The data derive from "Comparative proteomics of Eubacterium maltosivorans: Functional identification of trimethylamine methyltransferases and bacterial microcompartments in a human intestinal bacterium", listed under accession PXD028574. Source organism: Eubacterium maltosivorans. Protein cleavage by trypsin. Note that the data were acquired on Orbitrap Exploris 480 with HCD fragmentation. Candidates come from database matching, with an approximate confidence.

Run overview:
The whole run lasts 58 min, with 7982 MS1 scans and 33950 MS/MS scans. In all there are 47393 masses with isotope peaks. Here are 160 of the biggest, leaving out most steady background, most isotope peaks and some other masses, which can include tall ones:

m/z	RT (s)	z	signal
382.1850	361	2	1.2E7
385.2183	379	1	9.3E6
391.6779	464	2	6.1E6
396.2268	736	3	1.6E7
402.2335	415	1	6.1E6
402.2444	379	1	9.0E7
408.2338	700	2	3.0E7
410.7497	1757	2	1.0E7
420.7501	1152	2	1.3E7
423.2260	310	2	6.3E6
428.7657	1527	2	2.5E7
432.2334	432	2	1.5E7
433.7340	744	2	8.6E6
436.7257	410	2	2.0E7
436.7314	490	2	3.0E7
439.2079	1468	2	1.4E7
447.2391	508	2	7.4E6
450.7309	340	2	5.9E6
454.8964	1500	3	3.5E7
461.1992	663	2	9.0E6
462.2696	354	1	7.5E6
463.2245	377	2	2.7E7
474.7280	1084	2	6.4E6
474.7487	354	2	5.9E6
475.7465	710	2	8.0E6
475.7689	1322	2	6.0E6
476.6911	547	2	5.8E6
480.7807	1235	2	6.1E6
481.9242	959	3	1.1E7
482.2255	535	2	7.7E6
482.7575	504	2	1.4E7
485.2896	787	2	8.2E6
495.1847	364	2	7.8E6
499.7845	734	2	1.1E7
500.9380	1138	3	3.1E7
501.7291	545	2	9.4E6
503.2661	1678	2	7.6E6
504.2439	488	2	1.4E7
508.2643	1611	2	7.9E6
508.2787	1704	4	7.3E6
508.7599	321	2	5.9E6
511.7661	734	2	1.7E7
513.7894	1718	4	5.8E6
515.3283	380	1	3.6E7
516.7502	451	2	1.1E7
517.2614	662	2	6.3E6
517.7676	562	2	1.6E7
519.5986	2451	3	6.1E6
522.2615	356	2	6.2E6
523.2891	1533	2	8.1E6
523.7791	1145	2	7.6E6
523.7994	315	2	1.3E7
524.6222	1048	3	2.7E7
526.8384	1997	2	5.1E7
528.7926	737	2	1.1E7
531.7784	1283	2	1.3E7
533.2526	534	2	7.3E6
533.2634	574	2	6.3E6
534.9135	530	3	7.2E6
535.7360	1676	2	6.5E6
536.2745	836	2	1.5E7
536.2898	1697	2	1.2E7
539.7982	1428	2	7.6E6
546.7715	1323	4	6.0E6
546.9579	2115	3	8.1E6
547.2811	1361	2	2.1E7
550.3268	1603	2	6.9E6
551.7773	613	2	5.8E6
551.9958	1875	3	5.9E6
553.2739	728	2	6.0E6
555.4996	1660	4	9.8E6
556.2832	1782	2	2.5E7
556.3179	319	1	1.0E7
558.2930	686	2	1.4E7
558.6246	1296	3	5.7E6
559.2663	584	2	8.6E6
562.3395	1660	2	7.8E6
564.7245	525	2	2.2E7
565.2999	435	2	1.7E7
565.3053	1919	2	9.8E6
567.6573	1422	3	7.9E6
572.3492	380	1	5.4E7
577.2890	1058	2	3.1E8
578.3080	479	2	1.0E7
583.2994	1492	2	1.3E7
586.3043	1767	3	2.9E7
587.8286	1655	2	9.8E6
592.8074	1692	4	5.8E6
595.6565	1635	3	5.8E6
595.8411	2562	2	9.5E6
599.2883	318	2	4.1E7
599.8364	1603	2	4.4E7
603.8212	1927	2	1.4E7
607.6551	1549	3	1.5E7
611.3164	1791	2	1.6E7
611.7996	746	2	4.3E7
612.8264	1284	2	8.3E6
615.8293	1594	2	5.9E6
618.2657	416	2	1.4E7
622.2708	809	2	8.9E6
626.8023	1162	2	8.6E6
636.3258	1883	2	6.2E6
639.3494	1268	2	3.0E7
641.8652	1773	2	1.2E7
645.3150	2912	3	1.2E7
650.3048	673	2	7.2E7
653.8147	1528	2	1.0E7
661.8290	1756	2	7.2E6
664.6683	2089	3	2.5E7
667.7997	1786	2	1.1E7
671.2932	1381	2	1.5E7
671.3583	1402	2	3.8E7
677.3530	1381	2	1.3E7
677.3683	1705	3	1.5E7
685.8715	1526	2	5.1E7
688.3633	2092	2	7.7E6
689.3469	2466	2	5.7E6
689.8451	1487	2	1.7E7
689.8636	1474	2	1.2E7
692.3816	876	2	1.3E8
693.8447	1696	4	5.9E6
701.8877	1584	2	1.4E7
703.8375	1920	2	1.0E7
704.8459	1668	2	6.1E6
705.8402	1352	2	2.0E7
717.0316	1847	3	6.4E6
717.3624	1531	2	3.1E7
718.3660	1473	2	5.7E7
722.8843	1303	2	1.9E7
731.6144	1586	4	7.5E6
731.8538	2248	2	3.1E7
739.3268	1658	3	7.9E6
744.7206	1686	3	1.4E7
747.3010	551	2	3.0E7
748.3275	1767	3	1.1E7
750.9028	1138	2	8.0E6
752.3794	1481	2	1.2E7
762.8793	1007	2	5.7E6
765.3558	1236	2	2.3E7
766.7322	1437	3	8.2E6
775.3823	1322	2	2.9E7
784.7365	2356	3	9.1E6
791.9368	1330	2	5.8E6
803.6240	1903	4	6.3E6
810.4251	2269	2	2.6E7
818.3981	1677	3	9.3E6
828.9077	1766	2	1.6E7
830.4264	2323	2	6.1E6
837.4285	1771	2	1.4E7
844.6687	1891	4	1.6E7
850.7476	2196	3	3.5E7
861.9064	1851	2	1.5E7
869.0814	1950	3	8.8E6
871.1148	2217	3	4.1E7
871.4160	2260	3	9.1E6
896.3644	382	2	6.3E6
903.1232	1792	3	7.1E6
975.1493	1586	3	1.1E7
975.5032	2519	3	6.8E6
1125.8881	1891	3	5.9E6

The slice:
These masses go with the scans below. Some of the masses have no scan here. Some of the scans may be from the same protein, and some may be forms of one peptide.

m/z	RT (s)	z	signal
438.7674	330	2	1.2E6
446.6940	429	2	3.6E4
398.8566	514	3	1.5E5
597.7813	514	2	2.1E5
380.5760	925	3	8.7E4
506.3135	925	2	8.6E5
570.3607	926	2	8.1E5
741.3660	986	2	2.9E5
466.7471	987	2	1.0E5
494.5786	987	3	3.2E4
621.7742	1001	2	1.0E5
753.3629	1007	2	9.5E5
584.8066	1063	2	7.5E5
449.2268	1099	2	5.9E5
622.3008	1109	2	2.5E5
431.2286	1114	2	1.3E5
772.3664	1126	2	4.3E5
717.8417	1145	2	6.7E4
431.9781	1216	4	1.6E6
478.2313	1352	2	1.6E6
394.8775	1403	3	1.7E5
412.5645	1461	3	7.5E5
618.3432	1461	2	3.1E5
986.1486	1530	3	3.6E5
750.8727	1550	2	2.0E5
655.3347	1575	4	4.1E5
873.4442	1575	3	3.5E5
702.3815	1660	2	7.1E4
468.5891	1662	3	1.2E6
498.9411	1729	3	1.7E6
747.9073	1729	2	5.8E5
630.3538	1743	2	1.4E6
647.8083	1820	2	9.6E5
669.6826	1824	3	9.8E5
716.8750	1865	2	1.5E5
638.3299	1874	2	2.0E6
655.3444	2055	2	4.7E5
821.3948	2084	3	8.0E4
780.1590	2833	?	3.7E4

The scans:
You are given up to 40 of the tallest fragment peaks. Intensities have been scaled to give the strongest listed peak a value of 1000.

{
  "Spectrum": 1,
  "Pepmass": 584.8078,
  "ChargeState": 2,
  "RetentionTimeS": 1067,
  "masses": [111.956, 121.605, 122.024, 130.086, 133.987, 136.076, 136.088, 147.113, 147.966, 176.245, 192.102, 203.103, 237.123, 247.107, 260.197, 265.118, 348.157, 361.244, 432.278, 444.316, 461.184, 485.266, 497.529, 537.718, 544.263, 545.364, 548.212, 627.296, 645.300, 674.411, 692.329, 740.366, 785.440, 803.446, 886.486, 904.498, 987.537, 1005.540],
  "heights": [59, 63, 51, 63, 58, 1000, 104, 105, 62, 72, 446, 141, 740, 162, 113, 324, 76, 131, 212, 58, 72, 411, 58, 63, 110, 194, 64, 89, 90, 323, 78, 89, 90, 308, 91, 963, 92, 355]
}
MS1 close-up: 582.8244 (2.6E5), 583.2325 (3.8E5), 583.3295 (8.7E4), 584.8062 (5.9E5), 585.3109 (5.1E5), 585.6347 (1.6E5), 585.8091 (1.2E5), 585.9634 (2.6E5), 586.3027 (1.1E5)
Best candidate: YTTEEIATIK
Confidence in the match: high, 99%
Protein: 4Fe-4S dicluster domain-containing protein (CPZ25_006590, A0A4P9C6H4)
Annotated peaks: {"y1-NH3": 130.086, "immonium Y": 136.076, "y1": 147.113, "int(TT)": 203.103, "a2": 237.123, "b2-H2O": 247.107, "y2": 260.197, "b2": 265.118, "b3-H2O": 348.157, "y3": 361.244, "y4": 432.278, "int(TTEE)": 461.184, "y5": 545.364, "y6": 674.411, "y7-H2O": 785.440, "y7": 803.446, "y8-H2O": 886.486, "y8": 904.498, "y9-H2O": 987.537, "y9": 1005.540}

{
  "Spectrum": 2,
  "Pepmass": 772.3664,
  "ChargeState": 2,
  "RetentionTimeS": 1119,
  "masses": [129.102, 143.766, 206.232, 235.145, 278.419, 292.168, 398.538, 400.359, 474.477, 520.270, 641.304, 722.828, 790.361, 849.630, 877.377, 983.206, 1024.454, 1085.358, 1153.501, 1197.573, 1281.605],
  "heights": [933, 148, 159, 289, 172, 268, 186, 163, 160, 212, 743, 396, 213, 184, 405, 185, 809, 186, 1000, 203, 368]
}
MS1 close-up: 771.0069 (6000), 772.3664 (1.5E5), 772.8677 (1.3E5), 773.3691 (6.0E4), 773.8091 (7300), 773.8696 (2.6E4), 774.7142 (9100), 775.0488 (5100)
Best candidate: VYKEFSEEDEIR
Confidence in the match: high, 99%
Protein: Bh protein (CPZ25_010870, A0A4P9C8B5)
Annotated peaks: {"a2": 235.145, "b4": 520.270, "y10(2+)": 641.304, "y11(2+)": 722.828, "y6": 790.361, "y7": 877.377, "y8": 1024.454, "y9": 1153.501, "y10": 1281.605}

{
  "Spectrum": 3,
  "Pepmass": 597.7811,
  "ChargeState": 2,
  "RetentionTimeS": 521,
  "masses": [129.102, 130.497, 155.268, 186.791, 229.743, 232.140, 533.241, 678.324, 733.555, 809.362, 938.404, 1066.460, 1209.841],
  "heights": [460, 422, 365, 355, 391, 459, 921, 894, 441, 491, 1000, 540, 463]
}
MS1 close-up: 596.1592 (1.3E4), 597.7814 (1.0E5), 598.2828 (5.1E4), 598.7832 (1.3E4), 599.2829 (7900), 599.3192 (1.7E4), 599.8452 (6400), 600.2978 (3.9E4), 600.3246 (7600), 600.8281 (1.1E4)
Best candidate: KQEMPAYDGR
Confidence in the match: high, 99%
Protein: Aldehyde ferredoxin oxidoreductase (CPZ25_002030, A0A4P9C438)
Annotated peaks: {"y2": 232.140, "y6": 678.324, "y7": 809.362, "y8": 938.404, "y9": 1066.460}

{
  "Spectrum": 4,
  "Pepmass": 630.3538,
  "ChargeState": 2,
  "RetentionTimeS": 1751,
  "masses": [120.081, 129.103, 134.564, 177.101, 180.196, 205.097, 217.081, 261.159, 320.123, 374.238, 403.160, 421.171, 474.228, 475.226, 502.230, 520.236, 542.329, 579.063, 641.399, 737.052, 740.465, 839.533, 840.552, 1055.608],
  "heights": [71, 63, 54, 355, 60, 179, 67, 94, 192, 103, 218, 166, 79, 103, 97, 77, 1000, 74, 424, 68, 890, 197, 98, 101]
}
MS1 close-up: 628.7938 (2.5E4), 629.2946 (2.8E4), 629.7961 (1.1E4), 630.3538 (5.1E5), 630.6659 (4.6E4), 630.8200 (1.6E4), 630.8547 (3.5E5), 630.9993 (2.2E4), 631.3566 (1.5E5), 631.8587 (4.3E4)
Best candidate: GFDTVVVPALGGK
Confidence in the match: high, 99%
Protein: 4Fe-4S dicluster domain-containing protein (CPZ25_006590, A0A4P9C6H4)
Annotated peaks: {"immonium F": 120.081, "y1-H2O": 129.103, "a2": 177.101, "b2": 205.097, "int(DT)": 217.081, "y3": 261.159, "b3": 320.123, "y4": 374.238, "b4-H2O": 403.160, "b4": 421.171, "b5-H2O": 502.230, "b5": 520.236, "y6": 542.329, "y7": 641.399, "y8": 740.465, "y9": 839.533, "y11": 1055.608}

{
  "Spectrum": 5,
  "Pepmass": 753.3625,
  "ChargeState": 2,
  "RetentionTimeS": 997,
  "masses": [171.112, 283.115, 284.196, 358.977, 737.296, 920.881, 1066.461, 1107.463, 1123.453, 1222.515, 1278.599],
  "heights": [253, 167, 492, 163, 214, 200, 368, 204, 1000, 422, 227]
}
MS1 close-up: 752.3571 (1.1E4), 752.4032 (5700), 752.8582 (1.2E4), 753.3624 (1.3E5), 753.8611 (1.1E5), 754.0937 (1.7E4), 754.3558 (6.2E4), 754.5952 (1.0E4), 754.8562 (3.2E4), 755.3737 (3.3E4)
Best candidate: VAIVGGGNTAMDAC(+71.04)R
Confidence in the match: very low, 35%
Protein: 4Fe-4S dicluster domain-containing protein (CPZ25_006590, A0A4P9C6H4), if the peptide is right
Annotated peaks: {"b2": 171.112, "b3": 284.196, "y6": 737.296, "y10": 1066.461, "y11": 1123.453, "y12": 1222.515}

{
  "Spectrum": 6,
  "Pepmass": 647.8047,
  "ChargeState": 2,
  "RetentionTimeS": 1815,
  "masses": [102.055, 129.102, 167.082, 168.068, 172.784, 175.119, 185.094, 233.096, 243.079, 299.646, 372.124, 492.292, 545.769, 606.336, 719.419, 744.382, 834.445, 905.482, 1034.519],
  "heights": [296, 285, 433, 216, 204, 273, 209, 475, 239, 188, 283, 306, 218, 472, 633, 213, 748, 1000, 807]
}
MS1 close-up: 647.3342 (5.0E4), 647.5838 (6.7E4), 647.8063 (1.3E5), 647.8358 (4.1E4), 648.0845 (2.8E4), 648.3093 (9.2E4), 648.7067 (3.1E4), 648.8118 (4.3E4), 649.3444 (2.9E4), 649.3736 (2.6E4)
Best candidate: EMEADLNGFLR
Confidence in the match: fairly high, 90%
Protein: Bh protein (CPZ25_010870, A0A4P9C8B5)
Annotated peaks: {"a1": 102.055, "y1": 175.119, "a2": 233.096, "b2-H2O": 243.079, "b3-H2O": 372.124, "y4": 492.292, "y5": 606.336, "y6": 719.419, "y7": 834.445, "y8": 905.482, "y9": 1034.519}

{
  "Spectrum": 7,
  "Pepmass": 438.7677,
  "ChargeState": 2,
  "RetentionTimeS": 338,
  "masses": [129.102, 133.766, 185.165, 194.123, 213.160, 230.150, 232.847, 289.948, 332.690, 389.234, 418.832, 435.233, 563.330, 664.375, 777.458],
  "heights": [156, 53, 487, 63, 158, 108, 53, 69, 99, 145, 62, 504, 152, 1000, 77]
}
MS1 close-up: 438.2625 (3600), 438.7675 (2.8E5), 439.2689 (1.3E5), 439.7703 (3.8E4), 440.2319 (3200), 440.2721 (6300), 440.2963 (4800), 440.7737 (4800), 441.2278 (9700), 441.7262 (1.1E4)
Best candidate: VITKPYR
Confidence in the match: high, 99%
Protein: Bh protein (CPZ25_010870, A0A4P9C8B5)
Annotated peaks: {"a2": 185.165, "b2": 213.160, "int(TK)": 230.150, "y5(2+)": 332.690, "y6(2+)": 389.234, "y3": 435.233, "y4": 563.330, "y5": 664.375, "y6": 777.458}

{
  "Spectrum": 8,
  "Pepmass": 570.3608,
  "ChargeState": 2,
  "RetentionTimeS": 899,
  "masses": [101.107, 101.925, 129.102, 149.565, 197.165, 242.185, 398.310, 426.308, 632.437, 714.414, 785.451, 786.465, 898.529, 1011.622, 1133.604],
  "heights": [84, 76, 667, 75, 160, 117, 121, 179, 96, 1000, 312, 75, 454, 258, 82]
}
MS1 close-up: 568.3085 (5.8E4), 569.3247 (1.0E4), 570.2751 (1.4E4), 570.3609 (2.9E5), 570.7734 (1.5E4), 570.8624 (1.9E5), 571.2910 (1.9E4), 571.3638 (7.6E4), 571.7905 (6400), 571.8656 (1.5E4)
Best candidate: KLLAPGTQAIK
Confidence in the match: fairly high, 90%
Protein: Fructose-1,6-bisphosphate aldolase, class II (fba, A0A4P9CD99)
Annotated peaks: {"a1": 101.107, "y1-H2O": 129.102, "b2": 242.185, "a4": 398.310, "b4": 426.308, "y7": 714.414, "y8": 785.451, "y9": 898.529, "y10": 1011.622}

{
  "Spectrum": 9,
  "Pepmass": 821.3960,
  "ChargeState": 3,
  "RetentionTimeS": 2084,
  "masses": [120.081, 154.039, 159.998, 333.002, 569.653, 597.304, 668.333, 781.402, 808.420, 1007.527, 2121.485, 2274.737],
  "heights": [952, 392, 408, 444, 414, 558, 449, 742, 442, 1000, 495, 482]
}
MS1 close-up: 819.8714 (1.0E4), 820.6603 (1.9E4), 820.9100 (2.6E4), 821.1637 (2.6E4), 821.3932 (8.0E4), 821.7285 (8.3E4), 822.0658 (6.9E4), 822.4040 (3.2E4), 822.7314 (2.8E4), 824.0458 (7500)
Best candidate: FAADLDIDKGMFMPEIAPDTHK
Confidence in the match: low, 60%
Protein: 4Fe-4S dicluster domain-containing protein (CPZ25_006590, A0A4P9C6H4), if the peptide is right
Annotated peaks: {"immonium F": 120.081, "y5": 597.304, "y6": 668.333, "y9": 1007.527}

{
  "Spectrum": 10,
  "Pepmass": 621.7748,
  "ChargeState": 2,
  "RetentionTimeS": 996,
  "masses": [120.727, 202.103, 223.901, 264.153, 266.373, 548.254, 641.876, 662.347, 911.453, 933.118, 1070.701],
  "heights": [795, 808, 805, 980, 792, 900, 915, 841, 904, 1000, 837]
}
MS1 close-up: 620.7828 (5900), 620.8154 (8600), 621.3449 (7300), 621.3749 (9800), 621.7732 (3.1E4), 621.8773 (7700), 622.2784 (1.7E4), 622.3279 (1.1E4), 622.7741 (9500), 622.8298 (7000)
Best candidate: SDESYLNMQR
Confidence in the match: low, 60%
Protein: Biotin carboxylase (accC, A0A4P9C605), if the peptide is right
Annotated peaks: {"y4": 548.254, "y7": 911.453}

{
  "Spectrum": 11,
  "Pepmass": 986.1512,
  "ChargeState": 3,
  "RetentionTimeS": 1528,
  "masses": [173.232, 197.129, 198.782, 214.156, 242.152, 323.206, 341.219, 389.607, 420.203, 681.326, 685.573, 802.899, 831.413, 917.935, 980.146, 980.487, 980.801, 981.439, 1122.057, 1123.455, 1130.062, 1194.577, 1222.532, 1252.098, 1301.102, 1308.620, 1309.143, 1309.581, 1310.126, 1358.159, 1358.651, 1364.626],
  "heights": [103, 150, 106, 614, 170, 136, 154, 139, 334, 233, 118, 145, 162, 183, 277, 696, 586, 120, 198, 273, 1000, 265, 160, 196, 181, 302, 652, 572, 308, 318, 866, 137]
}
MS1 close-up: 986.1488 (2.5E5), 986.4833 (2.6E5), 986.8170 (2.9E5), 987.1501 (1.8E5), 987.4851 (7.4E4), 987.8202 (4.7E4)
Best candidate: QIVNNEPTNLGDRVAIVGGGNTAMDAC(+71.04)R
Confidence in the match: low, 40%
Protein: 4Fe-4S dicluster domain-containing protein (CPZ25_006590, A0A4P9C6H4), if the peptide is right
Annotated peaks: {"a2": 214.156, "b2": 242.152, "b3-H2O": 323.206, "b3": 341.219, "y3": 420.203, "b6-NH3": 681.326, "b15-NH3(2+)": 802.899, "y16(2+)": 831.413, "precursor-H2O(3+)": 980.146, "precursor-NH3(3+)": 980.487, "y11": 1123.455, "y22(2+)": 1130.062, "y23(2+)": 1194.577, "y12": 1222.532, "y25(2+)": 1308.620, "y26(2+)": 1358.159, "y26(2+)+i": 1358.651}

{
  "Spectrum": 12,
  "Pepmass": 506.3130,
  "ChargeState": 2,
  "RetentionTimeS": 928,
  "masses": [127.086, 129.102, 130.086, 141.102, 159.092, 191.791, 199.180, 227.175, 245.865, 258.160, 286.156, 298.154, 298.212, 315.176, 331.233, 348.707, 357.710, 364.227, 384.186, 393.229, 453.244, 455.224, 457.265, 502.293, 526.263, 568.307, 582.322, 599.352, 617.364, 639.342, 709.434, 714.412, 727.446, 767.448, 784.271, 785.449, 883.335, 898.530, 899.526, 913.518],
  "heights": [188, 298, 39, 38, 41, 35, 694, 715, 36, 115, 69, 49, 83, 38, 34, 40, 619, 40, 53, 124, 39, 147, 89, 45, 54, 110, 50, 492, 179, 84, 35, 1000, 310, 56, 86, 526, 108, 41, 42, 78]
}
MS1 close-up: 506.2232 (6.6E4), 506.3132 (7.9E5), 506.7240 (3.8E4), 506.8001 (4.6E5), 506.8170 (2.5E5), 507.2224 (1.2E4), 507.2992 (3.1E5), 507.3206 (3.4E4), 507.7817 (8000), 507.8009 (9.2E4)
Against scan 8, the neutral mass is about 128.10 Da lighter. Shared peaks include scan 8's y7, y8 and y9. Moved by the same mass: scan 8's b4 to 298.212 (b3 here).
Best candidate: LLAPGTQAIK
Confidence in the match: high, 99%
Protein: Fructose-1,6-bisphosphate aldolase, class II (fba, A0A4P9CD99)
Annotated peaks: {"y1-H2O": 129.102, "y1-NH3": 130.086, "a2": 199.180, "b2": 227.175, "b3": 298.212, "y3": 331.233, "y7-H2O(2+)": 348.707, "y7(2+)": 357.710, "int(PGTQ)": 384.186, "y8(2+)": 393.229, "int(PGTQA)": 455.224, "int(PGTQAI)": 568.307, "y6-H2O": 599.352, "y6": 617.364, "y7": 714.412, "y8": 785.449, "y9": 898.530, "y9+i": 899.526}

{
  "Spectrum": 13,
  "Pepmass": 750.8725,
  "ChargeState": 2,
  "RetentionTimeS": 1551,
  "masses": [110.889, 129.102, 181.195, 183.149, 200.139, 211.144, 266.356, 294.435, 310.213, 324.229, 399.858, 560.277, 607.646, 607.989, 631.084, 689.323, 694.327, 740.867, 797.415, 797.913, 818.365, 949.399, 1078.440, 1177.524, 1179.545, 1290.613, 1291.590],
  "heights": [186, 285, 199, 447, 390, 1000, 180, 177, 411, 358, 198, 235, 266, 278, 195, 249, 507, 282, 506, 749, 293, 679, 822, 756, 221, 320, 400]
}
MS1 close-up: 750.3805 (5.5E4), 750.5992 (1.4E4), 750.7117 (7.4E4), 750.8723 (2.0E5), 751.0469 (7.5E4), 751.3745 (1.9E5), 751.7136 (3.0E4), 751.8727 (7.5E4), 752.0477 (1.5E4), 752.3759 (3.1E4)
Best candidate: LPLVEMEEANEAR
Confidence in the match: high, 99%
Protein: 4-hydroxy-tetrahydrodipicolinate synthase (dapA, A0A4P9CCX2)
Annotated peaks: {"a2": 183.149, "b2": 211.144, "int(PLV)": 310.213, "b3": 324.229, "y5": 560.277, "y6": 689.323, "y12(2+)": 694.327, "y7": 818.365, "y8": 949.399, "y9": 1078.440, "y10": 1177.524, "y11": 1290.613}

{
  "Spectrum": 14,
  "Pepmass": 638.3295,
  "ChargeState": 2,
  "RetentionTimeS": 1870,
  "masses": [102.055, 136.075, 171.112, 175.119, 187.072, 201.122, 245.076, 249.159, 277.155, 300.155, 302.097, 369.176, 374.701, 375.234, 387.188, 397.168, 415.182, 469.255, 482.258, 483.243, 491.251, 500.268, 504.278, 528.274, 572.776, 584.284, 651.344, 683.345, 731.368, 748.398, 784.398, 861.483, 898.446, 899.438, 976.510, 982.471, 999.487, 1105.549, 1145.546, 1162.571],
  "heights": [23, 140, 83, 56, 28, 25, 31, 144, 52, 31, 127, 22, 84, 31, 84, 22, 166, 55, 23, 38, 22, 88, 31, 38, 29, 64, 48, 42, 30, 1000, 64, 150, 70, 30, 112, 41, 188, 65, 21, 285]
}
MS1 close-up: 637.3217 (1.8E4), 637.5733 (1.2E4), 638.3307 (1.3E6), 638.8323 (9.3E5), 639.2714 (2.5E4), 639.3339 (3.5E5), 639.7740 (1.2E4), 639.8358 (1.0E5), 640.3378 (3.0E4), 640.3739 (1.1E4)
Best candidate: IGEDLPFESLR
Confidence in the match: high, 99%
Protein: 4Fe-4S dicluster domain-containing protein (CPZ25_006590, A0A4P9C6H4)
Annotated peaks: {"immonium E": 102.055, "b2": 171.112, "y1": 175.119, "int(GE)": 187.072, "int(SL)": 201.122, "int(ED)": 245.076, "b3": 300.155, "int(GED)": 302.097, "y6(2+)": 374.701, "y3": 375.234, "a4": 387.188, "b4-H2O": 397.168, "b4": 415.182, "y4": 504.278, "y5": 651.344, "y6-NH3": 731.368, "y6": 748.398, "y7": 861.483, "y8": 976.510, "y9": 1105.549, "y10-NH3": 1145.546, "y10": 1162.571}
Probable second peptide in the scan: LYTNTVDFFR (2+), giving b2 277.155, y3 469.255, y4 584.284, y5 683.345, y6 784.398, y7 898.446, y8 999.487

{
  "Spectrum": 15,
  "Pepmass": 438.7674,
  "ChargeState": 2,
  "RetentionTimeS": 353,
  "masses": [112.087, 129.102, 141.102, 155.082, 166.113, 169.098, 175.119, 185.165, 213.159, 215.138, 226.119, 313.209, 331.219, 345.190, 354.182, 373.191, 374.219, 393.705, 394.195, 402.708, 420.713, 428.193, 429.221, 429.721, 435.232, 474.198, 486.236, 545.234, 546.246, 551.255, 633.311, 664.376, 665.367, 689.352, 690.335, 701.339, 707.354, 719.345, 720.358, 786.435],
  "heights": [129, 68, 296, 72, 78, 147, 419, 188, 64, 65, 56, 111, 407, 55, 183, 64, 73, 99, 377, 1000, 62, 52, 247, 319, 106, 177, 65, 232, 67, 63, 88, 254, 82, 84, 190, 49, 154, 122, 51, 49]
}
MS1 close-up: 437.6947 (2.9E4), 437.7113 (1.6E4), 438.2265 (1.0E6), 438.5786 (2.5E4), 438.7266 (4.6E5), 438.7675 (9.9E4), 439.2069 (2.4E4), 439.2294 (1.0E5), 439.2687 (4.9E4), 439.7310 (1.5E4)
The same precursor as scan 7 and at about the same time. The peaks in common include scan 7's b2, y3 and y5.
Best candidate: VITKPYR
Confidence in the match: medium, 80%
Protein: Bh protein (CPZ25_010870, A0A4P9C8B5), if the peptide is right
Annotated peaks: {"immonium R-NH3": 112.087, "y1": 175.119, "a2": 185.165, "b2": 213.159, "y3": 435.232, "y5": 664.376}

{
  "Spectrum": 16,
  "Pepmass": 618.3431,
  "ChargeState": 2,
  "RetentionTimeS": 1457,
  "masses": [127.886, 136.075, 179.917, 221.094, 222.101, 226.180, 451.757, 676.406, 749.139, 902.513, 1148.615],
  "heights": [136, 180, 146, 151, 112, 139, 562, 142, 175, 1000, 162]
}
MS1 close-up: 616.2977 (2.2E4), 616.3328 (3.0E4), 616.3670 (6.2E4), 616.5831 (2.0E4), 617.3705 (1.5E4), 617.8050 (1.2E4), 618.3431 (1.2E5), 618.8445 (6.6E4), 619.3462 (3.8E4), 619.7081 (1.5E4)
Best candidate: YGIPEYRLPK
Confidence in the match: fairly high, 90%
Protein: 4Fe-4S dicluster domain-containing protein (CPZ25_006590, A0A4P9C6H4)
Annotated peaks: {"immonium Y": 136.075, "b2": 221.094, "y7(2+)": 451.757, "y5": 676.406, "y7": 902.513}

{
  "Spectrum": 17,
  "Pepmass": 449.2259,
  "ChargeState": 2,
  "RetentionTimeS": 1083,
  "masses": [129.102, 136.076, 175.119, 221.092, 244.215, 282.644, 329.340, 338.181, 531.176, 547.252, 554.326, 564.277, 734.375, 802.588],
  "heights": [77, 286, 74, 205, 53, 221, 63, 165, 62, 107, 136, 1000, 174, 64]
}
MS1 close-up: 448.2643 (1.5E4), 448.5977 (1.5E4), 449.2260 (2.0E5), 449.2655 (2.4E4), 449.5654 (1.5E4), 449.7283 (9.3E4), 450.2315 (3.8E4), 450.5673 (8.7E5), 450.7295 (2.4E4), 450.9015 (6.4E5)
Against scan 16, this peptide measures about 338.23 Da lighter. The peaks in common include scan 16's b2. Moved by the same mass, divided by the ion's charge: that scan's y5 to 338.181 (y2 here), y7 to 564.277 (y4 here), y7(2+) to 282.644 (y4(2+) here).
Best candidate: YGIPEYR
Confidence in the match: high, 99%
Protein: 4Fe-4S dicluster domain-containing protein (CPZ25_006590, A0A4P9C6H4)
Annotated peaks: {"immonium Y": 136.076, "y1": 175.119, "b2": 221.092, "y4(2+)": 282.644, "y2": 338.181, "y4-NH3": 547.252, "y4": 564.277, "y6": 734.375}

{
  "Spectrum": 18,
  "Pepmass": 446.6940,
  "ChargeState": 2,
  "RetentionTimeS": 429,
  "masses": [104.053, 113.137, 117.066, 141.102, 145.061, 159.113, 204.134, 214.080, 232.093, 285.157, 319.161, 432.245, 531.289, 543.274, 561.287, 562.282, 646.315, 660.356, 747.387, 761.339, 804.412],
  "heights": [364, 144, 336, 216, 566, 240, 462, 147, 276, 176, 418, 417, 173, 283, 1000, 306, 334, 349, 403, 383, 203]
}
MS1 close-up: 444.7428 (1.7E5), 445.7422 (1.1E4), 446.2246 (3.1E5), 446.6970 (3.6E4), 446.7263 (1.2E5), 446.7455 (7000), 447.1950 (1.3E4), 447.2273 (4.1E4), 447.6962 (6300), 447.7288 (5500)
Best candidate: MDDLNER
Confidence in the match: high, 98%
Protein: UDP-N-acetylenolpyruvoylglucosamine reductase (murB, A0A4P9C768)
Annotated peaks: {"immonium M": 104.053, "y4": 531.289, "y5": 646.315, "y6": 761.339}
Probable second peptide in the scan: SGSVEIDGK (2+), giving b2 145.061, y2 204.134, b3 232.093, y3 319.161, y4 432.245, y5 561.287, y6 660.356, y7 747.387, y8 804.412

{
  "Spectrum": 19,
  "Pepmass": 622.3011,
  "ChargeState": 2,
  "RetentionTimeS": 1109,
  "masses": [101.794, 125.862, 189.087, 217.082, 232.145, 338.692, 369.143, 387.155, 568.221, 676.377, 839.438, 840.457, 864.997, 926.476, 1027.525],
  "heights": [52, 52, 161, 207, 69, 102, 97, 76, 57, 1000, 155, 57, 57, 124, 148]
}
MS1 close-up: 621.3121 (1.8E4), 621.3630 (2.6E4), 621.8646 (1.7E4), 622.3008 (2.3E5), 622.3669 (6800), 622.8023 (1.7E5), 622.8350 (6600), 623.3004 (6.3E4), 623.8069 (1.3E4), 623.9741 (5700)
Best candidate: SETSYPYAIGR
Confidence in the match: high, 99%
Protein: V-type ATP synthase subunit C (CPZ25_003370, A0A4P9C4P4)
Annotated peaks: {"a2": 189.087, "b2": 217.082, "y2": 232.145, "y6(2+)": 338.692, "b4-H2O": 387.155, "b5": 568.221, "y6": 676.377, "y7": 839.438, "y8": 926.476, "y9": 1027.525}

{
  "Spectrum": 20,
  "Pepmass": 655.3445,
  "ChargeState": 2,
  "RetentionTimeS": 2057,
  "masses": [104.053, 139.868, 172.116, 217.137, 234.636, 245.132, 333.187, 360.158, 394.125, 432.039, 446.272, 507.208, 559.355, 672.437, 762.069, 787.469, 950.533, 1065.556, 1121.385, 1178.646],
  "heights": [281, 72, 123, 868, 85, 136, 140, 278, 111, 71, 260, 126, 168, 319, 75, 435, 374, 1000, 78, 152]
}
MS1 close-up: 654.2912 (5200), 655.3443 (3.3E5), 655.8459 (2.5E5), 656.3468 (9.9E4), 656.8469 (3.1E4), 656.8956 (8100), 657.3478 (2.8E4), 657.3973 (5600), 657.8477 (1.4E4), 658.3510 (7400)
Best candidate: MLDYDLIITGR
Confidence in the match: high, 99%
Protein: Electron transfer flavoprotein small subunit (CPZ25_015215, A0A4P9CAI9)
Annotated peaks: {"immonium M": 104.053, "a2": 217.137, "b2": 245.132, "y3": 333.187, "b3": 360.158, "int(DYD)": 394.125, "y4": 446.272, "int(LDYD)": 507.208, "y5": 559.355, "y6": 672.437, "y7": 787.469, "y8": 950.533, "y9": 1065.556, "y10": 1178.646}

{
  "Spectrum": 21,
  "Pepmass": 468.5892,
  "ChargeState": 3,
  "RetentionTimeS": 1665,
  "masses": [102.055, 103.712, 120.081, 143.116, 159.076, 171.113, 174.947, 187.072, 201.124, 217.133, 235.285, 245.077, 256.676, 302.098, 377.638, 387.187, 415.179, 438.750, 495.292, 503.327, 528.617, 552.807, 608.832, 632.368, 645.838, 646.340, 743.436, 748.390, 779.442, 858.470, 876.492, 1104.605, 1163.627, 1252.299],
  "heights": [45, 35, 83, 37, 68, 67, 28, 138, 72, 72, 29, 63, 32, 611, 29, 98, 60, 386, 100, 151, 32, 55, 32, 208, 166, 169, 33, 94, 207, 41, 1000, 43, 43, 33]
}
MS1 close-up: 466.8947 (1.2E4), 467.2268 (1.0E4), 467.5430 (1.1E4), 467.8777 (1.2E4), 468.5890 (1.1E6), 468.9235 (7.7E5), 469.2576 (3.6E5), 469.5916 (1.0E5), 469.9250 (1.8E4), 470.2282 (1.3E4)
Relative to scan 14, this peptide measures about 128.10 Da heavier. Shared peaks include scan 14's b2 and b4. Moved by the same mass, divided by the ion's charge: scan 14's y3 to 503.327 (y4 here), y4 to 632.368 (y5 here), y5 to 779.442 (y6 here), y6 to 876.492 (y7 here), y6(2+) to 438.750 (y7(2+) here).
Best candidate: IGEDLPFESLRK
Confidence in the match: high, 99%
Protein: 4Fe-4S dicluster domain-containing protein (CPZ25_006590, A0A4P9C6H4)
Annotated peaks: {"immonium E": 102.055, "immonium F": 120.081, "a2": 143.116, "int(GE-CO)": 159.076, "b2": 171.113, "int(GE)": 187.072, "int(SL)": 201.124, "int(ED)": 245.077, "int(GED)": 302.098, "a4": 387.187, "b4": 415.179, "y7(2+)": 438.750, "y8(2+)": 495.292, "y4": 503.327, "y9(2+)": 552.807, "y5": 632.368, "y11(2+)": 645.838, "y11(2+)+i": 646.340, "y6": 779.442, "y7": 876.492, "y9": 1104.605}

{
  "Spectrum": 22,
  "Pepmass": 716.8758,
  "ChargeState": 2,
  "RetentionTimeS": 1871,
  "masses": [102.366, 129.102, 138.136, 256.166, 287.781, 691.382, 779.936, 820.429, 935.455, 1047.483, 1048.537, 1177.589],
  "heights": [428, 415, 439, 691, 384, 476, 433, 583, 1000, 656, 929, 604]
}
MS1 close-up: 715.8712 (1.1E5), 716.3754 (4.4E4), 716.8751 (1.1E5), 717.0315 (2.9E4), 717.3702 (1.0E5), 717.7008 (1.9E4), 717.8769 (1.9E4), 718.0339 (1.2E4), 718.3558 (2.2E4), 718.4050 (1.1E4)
Best candidate: GVVELDEAFQVAR
Confidence in the match: fairly high, 90%
Protein: Biotin carboxylase (accC, A0A4P9C605)
Annotated peaks: {"a2": 129.102, "b3": 256.166, "y6": 691.382, "y7": 820.429, "y8": 935.455, "y9": 1048.537, "y10": 1177.589}

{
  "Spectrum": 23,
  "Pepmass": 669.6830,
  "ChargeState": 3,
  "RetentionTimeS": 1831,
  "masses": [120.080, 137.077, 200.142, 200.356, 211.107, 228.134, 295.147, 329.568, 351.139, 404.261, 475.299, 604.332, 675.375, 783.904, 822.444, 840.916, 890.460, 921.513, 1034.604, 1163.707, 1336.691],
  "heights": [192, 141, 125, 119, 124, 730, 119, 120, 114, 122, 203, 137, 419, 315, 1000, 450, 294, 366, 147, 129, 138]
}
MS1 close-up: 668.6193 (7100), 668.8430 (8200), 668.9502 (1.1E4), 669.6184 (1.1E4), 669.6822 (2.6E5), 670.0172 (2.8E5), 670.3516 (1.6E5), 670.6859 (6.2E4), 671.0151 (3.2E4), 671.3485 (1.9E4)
Best candidate: INVNTEC(+71.04)QLVFAEATRK
Confidence in the match: medium, 70%
Protein: Fructose-1,6-bisphosphate aldolase, class II (fba, A0A4P9CD99), if the peptide is right
Annotated peaks: {"immonium F": 120.080, "a2": 200.142, "b2-NH3": 211.107, "b2": 228.134, "y3": 404.261, "y4": 475.299, "y5": 604.332, "y6": 675.375, "y13(2+)": 783.904, "y7": 822.444, "y14(2+)": 840.916, "y15(2+)": 890.460, "y8": 921.513, "y9": 1034.604, "y11": 1336.691}

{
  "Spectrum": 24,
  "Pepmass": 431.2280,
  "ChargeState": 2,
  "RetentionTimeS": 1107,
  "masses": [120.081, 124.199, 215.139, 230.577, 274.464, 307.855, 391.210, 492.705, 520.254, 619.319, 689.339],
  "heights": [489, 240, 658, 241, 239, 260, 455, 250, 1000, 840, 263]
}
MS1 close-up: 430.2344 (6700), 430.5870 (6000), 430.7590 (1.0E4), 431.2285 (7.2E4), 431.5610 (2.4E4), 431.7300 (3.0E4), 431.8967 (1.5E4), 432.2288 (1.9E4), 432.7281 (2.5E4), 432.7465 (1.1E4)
Best candidate: ELVEICR
Confidence in the match: high, 99%
Protein: Fructose-1,6-bisphosphate aldolase, class II (fba, A0A4P9CD99)
Annotated peaks: {"a2": 215.139, "y3": 391.210, "y4": 520.254, "y5": 619.319}

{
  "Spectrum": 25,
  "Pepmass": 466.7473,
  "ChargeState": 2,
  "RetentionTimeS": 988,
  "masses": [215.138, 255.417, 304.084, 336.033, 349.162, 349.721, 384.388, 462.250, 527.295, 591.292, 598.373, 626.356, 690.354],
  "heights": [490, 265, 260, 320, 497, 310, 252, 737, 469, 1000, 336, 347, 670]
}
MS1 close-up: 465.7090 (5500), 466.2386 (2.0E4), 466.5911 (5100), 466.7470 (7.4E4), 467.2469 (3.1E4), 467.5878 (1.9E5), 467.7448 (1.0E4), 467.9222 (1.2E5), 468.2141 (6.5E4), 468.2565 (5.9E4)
Against scan 24, the neutral mass is about 71.04 Da heavier. Shifted by that mass: scan 24's y3 to 462.250, y4 to 591.292, y5 to 690.354.
Best candidate: ELVEIC(+71.04)R
Confidence in the match: medium, 75%
Protein: Fructose-1,6-bisphosphate aldolase, class II (fba, A0A4P9CD99), if the peptide is right
Annotated peaks: {"a2": 215.138, "y2": 349.162, "y3": 462.250, "y4": 591.292, "y5": 690.354}

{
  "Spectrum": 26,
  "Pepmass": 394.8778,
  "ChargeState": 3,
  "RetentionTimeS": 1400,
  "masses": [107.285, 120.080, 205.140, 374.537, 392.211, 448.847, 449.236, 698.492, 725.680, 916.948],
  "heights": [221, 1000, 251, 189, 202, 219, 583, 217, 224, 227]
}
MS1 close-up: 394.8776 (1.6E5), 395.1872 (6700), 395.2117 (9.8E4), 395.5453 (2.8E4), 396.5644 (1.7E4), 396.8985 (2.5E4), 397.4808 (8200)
Best candidate: VKMDLFGSTGK
Confidence in the match: low, 60%
Protein: Fructose-1,6-bisphosphate aldolase, class II (fba, A0A4P9CD99), if the peptide is right
Annotated peaks: {"immonium F": 120.080, "y4": 392.211, "y5": 449.236}

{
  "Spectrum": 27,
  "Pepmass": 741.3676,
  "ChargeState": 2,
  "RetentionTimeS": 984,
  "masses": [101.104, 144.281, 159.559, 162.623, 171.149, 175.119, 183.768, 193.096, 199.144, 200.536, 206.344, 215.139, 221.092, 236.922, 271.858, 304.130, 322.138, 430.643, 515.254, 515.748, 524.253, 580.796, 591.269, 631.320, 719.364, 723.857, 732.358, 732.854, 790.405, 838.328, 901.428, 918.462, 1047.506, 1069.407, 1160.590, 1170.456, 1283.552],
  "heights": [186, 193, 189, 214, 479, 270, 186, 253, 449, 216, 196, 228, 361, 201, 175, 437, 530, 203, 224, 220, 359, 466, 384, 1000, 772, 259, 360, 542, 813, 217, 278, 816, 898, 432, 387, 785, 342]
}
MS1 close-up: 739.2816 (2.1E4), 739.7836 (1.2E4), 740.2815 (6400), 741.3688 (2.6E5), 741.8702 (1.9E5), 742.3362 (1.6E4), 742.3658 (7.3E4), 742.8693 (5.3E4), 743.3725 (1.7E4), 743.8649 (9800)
Best candidate: GYTLEQAKEEASR
Confidence in the match: high, 99%
Protein: 4Fe-4S dicluster domain-containing protein (CPZ25_006590, A0A4P9C6H4)
Annotated peaks: {"y1": 175.119, "a2": 193.096, "int(TL)": 215.139, "b2": 221.092, "b3-H2O": 304.130, "b3": 322.138, "y9-H2O(2+)": 515.254, "y9-NH3(2+)": 515.748, "y9(2+)": 524.253, "y10(2+)": 580.796, "y5": 591.269, "y11(2+)": 631.320, "y6": 719.364, "precursor-H2O(2+)": 732.358, "precursor-NH3(2+)": 732.854, "y7": 790.405, "y8-NH3": 901.428, "y8": 918.462, "y9": 1047.506, "y10": 1160.590}

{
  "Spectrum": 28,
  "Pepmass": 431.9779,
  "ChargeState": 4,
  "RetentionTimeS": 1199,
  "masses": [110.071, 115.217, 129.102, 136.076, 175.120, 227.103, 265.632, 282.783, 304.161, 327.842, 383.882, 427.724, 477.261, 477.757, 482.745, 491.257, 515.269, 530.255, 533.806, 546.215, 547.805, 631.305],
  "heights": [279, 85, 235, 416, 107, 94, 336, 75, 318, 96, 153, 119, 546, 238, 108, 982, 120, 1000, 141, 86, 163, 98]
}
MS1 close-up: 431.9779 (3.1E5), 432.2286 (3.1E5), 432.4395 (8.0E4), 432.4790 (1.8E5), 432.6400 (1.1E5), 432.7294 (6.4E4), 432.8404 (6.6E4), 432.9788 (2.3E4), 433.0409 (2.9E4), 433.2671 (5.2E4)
Best candidate: YKRPPMAHLTPEER
Confidence in the match: fairly high, 90%
Protein: 4Fe-4S dicluster domain-containing protein (CPZ25_006590, A0A4P9C6H4)
Annotated peaks: {"immonium H": 110.071, "immonium Y": 136.076, "y1": 175.120, "int(PE)": 227.103, "y4(2+)": 265.632, "y2": 304.161, "b8(3+)": 327.842, "precursor-NH3(4+)": 427.724, "b8-NH3(2+)": 482.745, "b8(2+)": 491.257, "y4": 530.255, "b9(2+)": 547.805, "y5": 631.305}

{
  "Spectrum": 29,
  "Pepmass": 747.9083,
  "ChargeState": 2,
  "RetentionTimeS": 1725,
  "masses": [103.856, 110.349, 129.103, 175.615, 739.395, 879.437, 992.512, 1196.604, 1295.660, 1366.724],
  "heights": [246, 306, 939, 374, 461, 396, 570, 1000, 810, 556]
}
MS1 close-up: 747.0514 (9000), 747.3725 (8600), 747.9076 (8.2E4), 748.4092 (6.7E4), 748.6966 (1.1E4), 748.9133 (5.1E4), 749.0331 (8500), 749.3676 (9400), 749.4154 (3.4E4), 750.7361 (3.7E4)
Best candidate: KAVGFINEYLQGR
Confidence in the match: fairly high, 90%
Protein: 4Fe-4S dicluster domain-containing protein (CPZ25_006590, A0A4P9C6H4)
Annotated peaks: {"precursor-NH3(2+)": 739.395, "y7": 879.437, "y8": 992.512, "y10": 1196.604, "y11": 1295.660, "y12": 1366.724}

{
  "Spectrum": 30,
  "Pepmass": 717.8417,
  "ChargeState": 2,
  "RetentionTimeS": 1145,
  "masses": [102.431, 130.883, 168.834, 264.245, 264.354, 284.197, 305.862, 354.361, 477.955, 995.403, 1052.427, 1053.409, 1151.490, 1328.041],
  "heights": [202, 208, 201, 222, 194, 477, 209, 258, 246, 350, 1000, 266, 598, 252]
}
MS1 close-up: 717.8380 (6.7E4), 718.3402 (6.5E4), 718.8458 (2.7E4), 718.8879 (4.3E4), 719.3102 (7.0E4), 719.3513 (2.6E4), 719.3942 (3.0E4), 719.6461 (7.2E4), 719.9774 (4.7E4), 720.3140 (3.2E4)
Best candidate: VAIVGGGNTAMDACR
Confidence in the match: low, 60%
Protein: 4Fe-4S dicluster domain-containing protein (CPZ25_006590, A0A4P9C6H4), if the peptide is right
Annotated peaks: {"b3": 284.197, "y10": 995.403, "y11": 1052.427, "y12": 1151.490}

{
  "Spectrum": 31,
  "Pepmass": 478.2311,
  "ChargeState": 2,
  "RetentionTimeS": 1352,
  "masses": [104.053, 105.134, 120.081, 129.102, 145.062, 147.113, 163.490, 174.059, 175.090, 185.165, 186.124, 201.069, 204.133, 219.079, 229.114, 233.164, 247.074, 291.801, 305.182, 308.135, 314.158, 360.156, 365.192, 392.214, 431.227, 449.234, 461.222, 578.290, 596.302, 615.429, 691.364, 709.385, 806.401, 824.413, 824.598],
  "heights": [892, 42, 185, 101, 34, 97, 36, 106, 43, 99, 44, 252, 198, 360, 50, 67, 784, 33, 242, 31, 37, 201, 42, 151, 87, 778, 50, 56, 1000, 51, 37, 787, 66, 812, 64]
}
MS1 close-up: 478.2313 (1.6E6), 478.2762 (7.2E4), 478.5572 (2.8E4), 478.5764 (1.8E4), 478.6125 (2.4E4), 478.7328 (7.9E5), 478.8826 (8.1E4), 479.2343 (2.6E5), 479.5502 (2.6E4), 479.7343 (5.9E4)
Best candidate: MDLFGSTGK
Confidence in the match: high, 99%
Protein: Fructose-1,6-bisphosphate aldolase, class II (fba, A0A4P9CD99)
Annotated peaks: {"immonium M": 104.053, "immonium F": 120.081, "y1-H2O": 129.102, "int(GS)": 145.062, "y1": 147.113, "y2-H2O": 186.124, "y2": 204.133, "a2": 219.079, "b2": 247.074, "y3": 305.182, "b3": 360.156, "y4": 392.214, "y5-H2O": 431.227, "y5": 449.234, "y6-H2O": 578.290, "y6": 596.302, "y7": 709.385, "y8-H2O": 806.401, "y8": 824.413}

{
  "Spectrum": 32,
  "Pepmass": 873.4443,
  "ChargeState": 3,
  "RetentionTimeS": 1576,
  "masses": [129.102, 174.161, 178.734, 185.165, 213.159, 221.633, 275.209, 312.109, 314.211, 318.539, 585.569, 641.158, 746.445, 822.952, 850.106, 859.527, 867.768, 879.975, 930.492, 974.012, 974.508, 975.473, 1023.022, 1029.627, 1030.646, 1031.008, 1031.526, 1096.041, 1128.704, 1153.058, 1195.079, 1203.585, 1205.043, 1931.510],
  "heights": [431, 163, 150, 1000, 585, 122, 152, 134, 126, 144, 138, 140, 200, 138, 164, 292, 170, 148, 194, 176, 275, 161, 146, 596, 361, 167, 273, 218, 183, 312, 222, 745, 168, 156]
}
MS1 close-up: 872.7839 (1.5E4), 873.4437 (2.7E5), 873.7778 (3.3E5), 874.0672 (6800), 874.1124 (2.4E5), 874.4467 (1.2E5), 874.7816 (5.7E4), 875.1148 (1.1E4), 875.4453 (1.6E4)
Best candidate: VLTDENSTNTGDNEVGIIDDLKKK
Confidence in the match: high, 99%
Protein: Colicin import membrane protein (CPZ25_010640, A0A4P9C8M1)
Annotated peaks: {"y1-H2O": 129.102, "a2": 185.165, "b2": 213.159, "y2": 275.209, "b3": 314.211, "y6": 746.445, "y15(2+)": 822.952, "y7": 859.527, "precursor-NH3(3+)": 867.768, "y16(2+)": 879.975, "y17(2+)": 930.492, "y18(2+)": 974.012, "y18(2+)+i": 974.508, "y9": 1029.627, "y19(2+)": 1031.008, "y10": 1128.704, "y21(2+)": 1153.058, "y22-NH3(2+)": 1195.079, "y22(2+)": 1203.585}

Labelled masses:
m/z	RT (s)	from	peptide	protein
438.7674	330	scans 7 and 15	VITKPYR	Bh protein (A0A4P9C8B5)
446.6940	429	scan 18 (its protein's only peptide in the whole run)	MDDLNER	murB (rests on one peptide)
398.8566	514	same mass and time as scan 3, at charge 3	KQEMPAYDGR	Aldehyde ferredoxin oxidoreductase (A0A4P9C438)
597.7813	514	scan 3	KQEMPAYDGR	Aldehyde ferredoxin oxidoreductase (A0A4P9C438)
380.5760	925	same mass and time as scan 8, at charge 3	KLLAPGTQAIK	fba
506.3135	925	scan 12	LLAPGTQAIK	fba
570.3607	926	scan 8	KLLAPGTQAIK	fba
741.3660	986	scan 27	GYTLEQAKEEASR	4Fe-4S dicluster domain-containing protein (A0A4P9C6H4)
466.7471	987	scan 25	ELVEIC(+71.04)R (uncertain)	fba, if the peptide is right
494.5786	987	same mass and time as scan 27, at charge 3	GYTLEQAKEEASR	4Fe-4S dicluster domain-containing protein (A0A4P9C6H4)
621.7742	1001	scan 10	SDESYLNMQR (uncertain)	accC, if the peptide is right
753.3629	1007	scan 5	VAIVGGGNTAMDAC(+71.04)R (only a guess)	4Fe-4S dicluster domain-containing protein (A0A4P9C6H4), if the peptide is right
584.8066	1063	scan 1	YTTEEIATIK	4Fe-4S dicluster domain-containing protein (A0A4P9C6H4)
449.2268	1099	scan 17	YGIPEYR	4Fe-4S dicluster domain-containing protein (A0A4P9C6H4)
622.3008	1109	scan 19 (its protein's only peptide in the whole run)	SETSYPYAIGR	V-type ATP synthase subunit C (A0A4P9C4P4) (rests on one peptide)
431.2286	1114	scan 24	ELVEICR	fba
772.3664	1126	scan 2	VYKEFSEEDEIR	Bh protein (A0A4P9C8B5)
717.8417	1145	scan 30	VAIVGGGNTAMDACR (uncertain)	4Fe-4S dicluster domain-containing protein (A0A4P9C6H4), if the peptide is right
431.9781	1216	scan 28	YKRPPMAHLTPEER	4Fe-4S dicluster domain-containing protein (A0A4P9C6H4)
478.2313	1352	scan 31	MDLFGSTGK	fba
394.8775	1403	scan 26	VKMDLFGSTGK (uncertain)	fba, if the peptide is right
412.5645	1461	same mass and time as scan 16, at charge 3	YGIPEYRLPK	4Fe-4S dicluster domain-containing protein (A0A4P9C6H4)
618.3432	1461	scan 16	YGIPEYRLPK	4Fe-4S dicluster domain-containing protein (A0A4P9C6H4)
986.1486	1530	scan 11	QIVNNEPTNLGDRVAIVGGGNTAMDAC(+71.04)R (only a guess)	4Fe-4S dicluster domain-containing protein (A0A4P9C6H4), if the peptide is right
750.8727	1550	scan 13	LPLVEMEEANEAR	dapA
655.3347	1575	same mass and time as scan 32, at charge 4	VLTDENSTNTGDNEVGIIDDLKKK	Colicin import membrane protein (A0A4P9C8M1)
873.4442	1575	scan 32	VLTDENSTNTGDNEVGIIDDLKKK	Colicin import membrane protein (A0A4P9C8M1)
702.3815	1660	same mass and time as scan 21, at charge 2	IGEDLPFESLRK	4Fe-4S dicluster domain-containing protein (A0A4P9C6H4)
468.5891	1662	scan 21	IGEDLPFESLRK	4Fe-4S dicluster domain-containing protein (A0A4P9C6H4)
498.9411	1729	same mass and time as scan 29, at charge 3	KAVGFINEYLQGR	4Fe-4S dicluster domain-containing protein (A0A4P9C6H4)
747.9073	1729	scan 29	KAVGFINEYLQGR	4Fe-4S dicluster domain-containing protein (A0A4P9C6H4)
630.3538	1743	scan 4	GFDTVVVPALGGK	4Fe-4S dicluster domain-containing protein (A0A4P9C6H4)
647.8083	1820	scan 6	EMEADLNGFLR	Bh protein (A0A4P9C8B5)
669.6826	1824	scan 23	INVNTEC(+71.04)QLVFAEATRK (uncertain)	fba, if the peptide is right
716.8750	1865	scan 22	GVVELDEAFQVAR	accC
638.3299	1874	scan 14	IGEDLPFESLR	4Fe-4S dicluster domain-containing protein (A0A4P9C6H4)
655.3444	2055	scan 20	MLDYDLIITGR	Electron transfer flavoprotein small subunit (A0A4P9CAI9)
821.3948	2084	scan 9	FAADLDIDKGMFMPEIAPDTHK (uncertain)	4Fe-4S dicluster domain-containing protein (A0A4P9C6H4), if the peptide is right
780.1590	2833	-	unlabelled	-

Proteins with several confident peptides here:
- Scans 1, 4, 14, 16, 17, 21, 27, 28 and 29: 9 peptides of 4Fe-4S dicluster domain-containing protein (CPZ25_006590, A0A4P9C6H4). These scans cover residues 233-242, 265-276, 491-503, 529-542, 552-564, 640-652 and 794-803 of its 1168 residues. Scans 5, 9, 11 and 30 may belong here too.
- Scans 2, 6 and 7: 3 peptides of Bh protein (CPZ25_010870, A0A4P9C8B5). These scans cover residues 72-82 and 88-106 of its 106 residues. Scan 15 may belong here too.
- Scans 8, 12, 24 and 31: 4 peptides of Fructose-1,6-bisphosphate aldolase, class II (fba, A0A4P9CD99). These scans cover residues 120-126, 261-271 and 278-286 of its 289 residues. Scans 23, 25 and 26 may belong here too.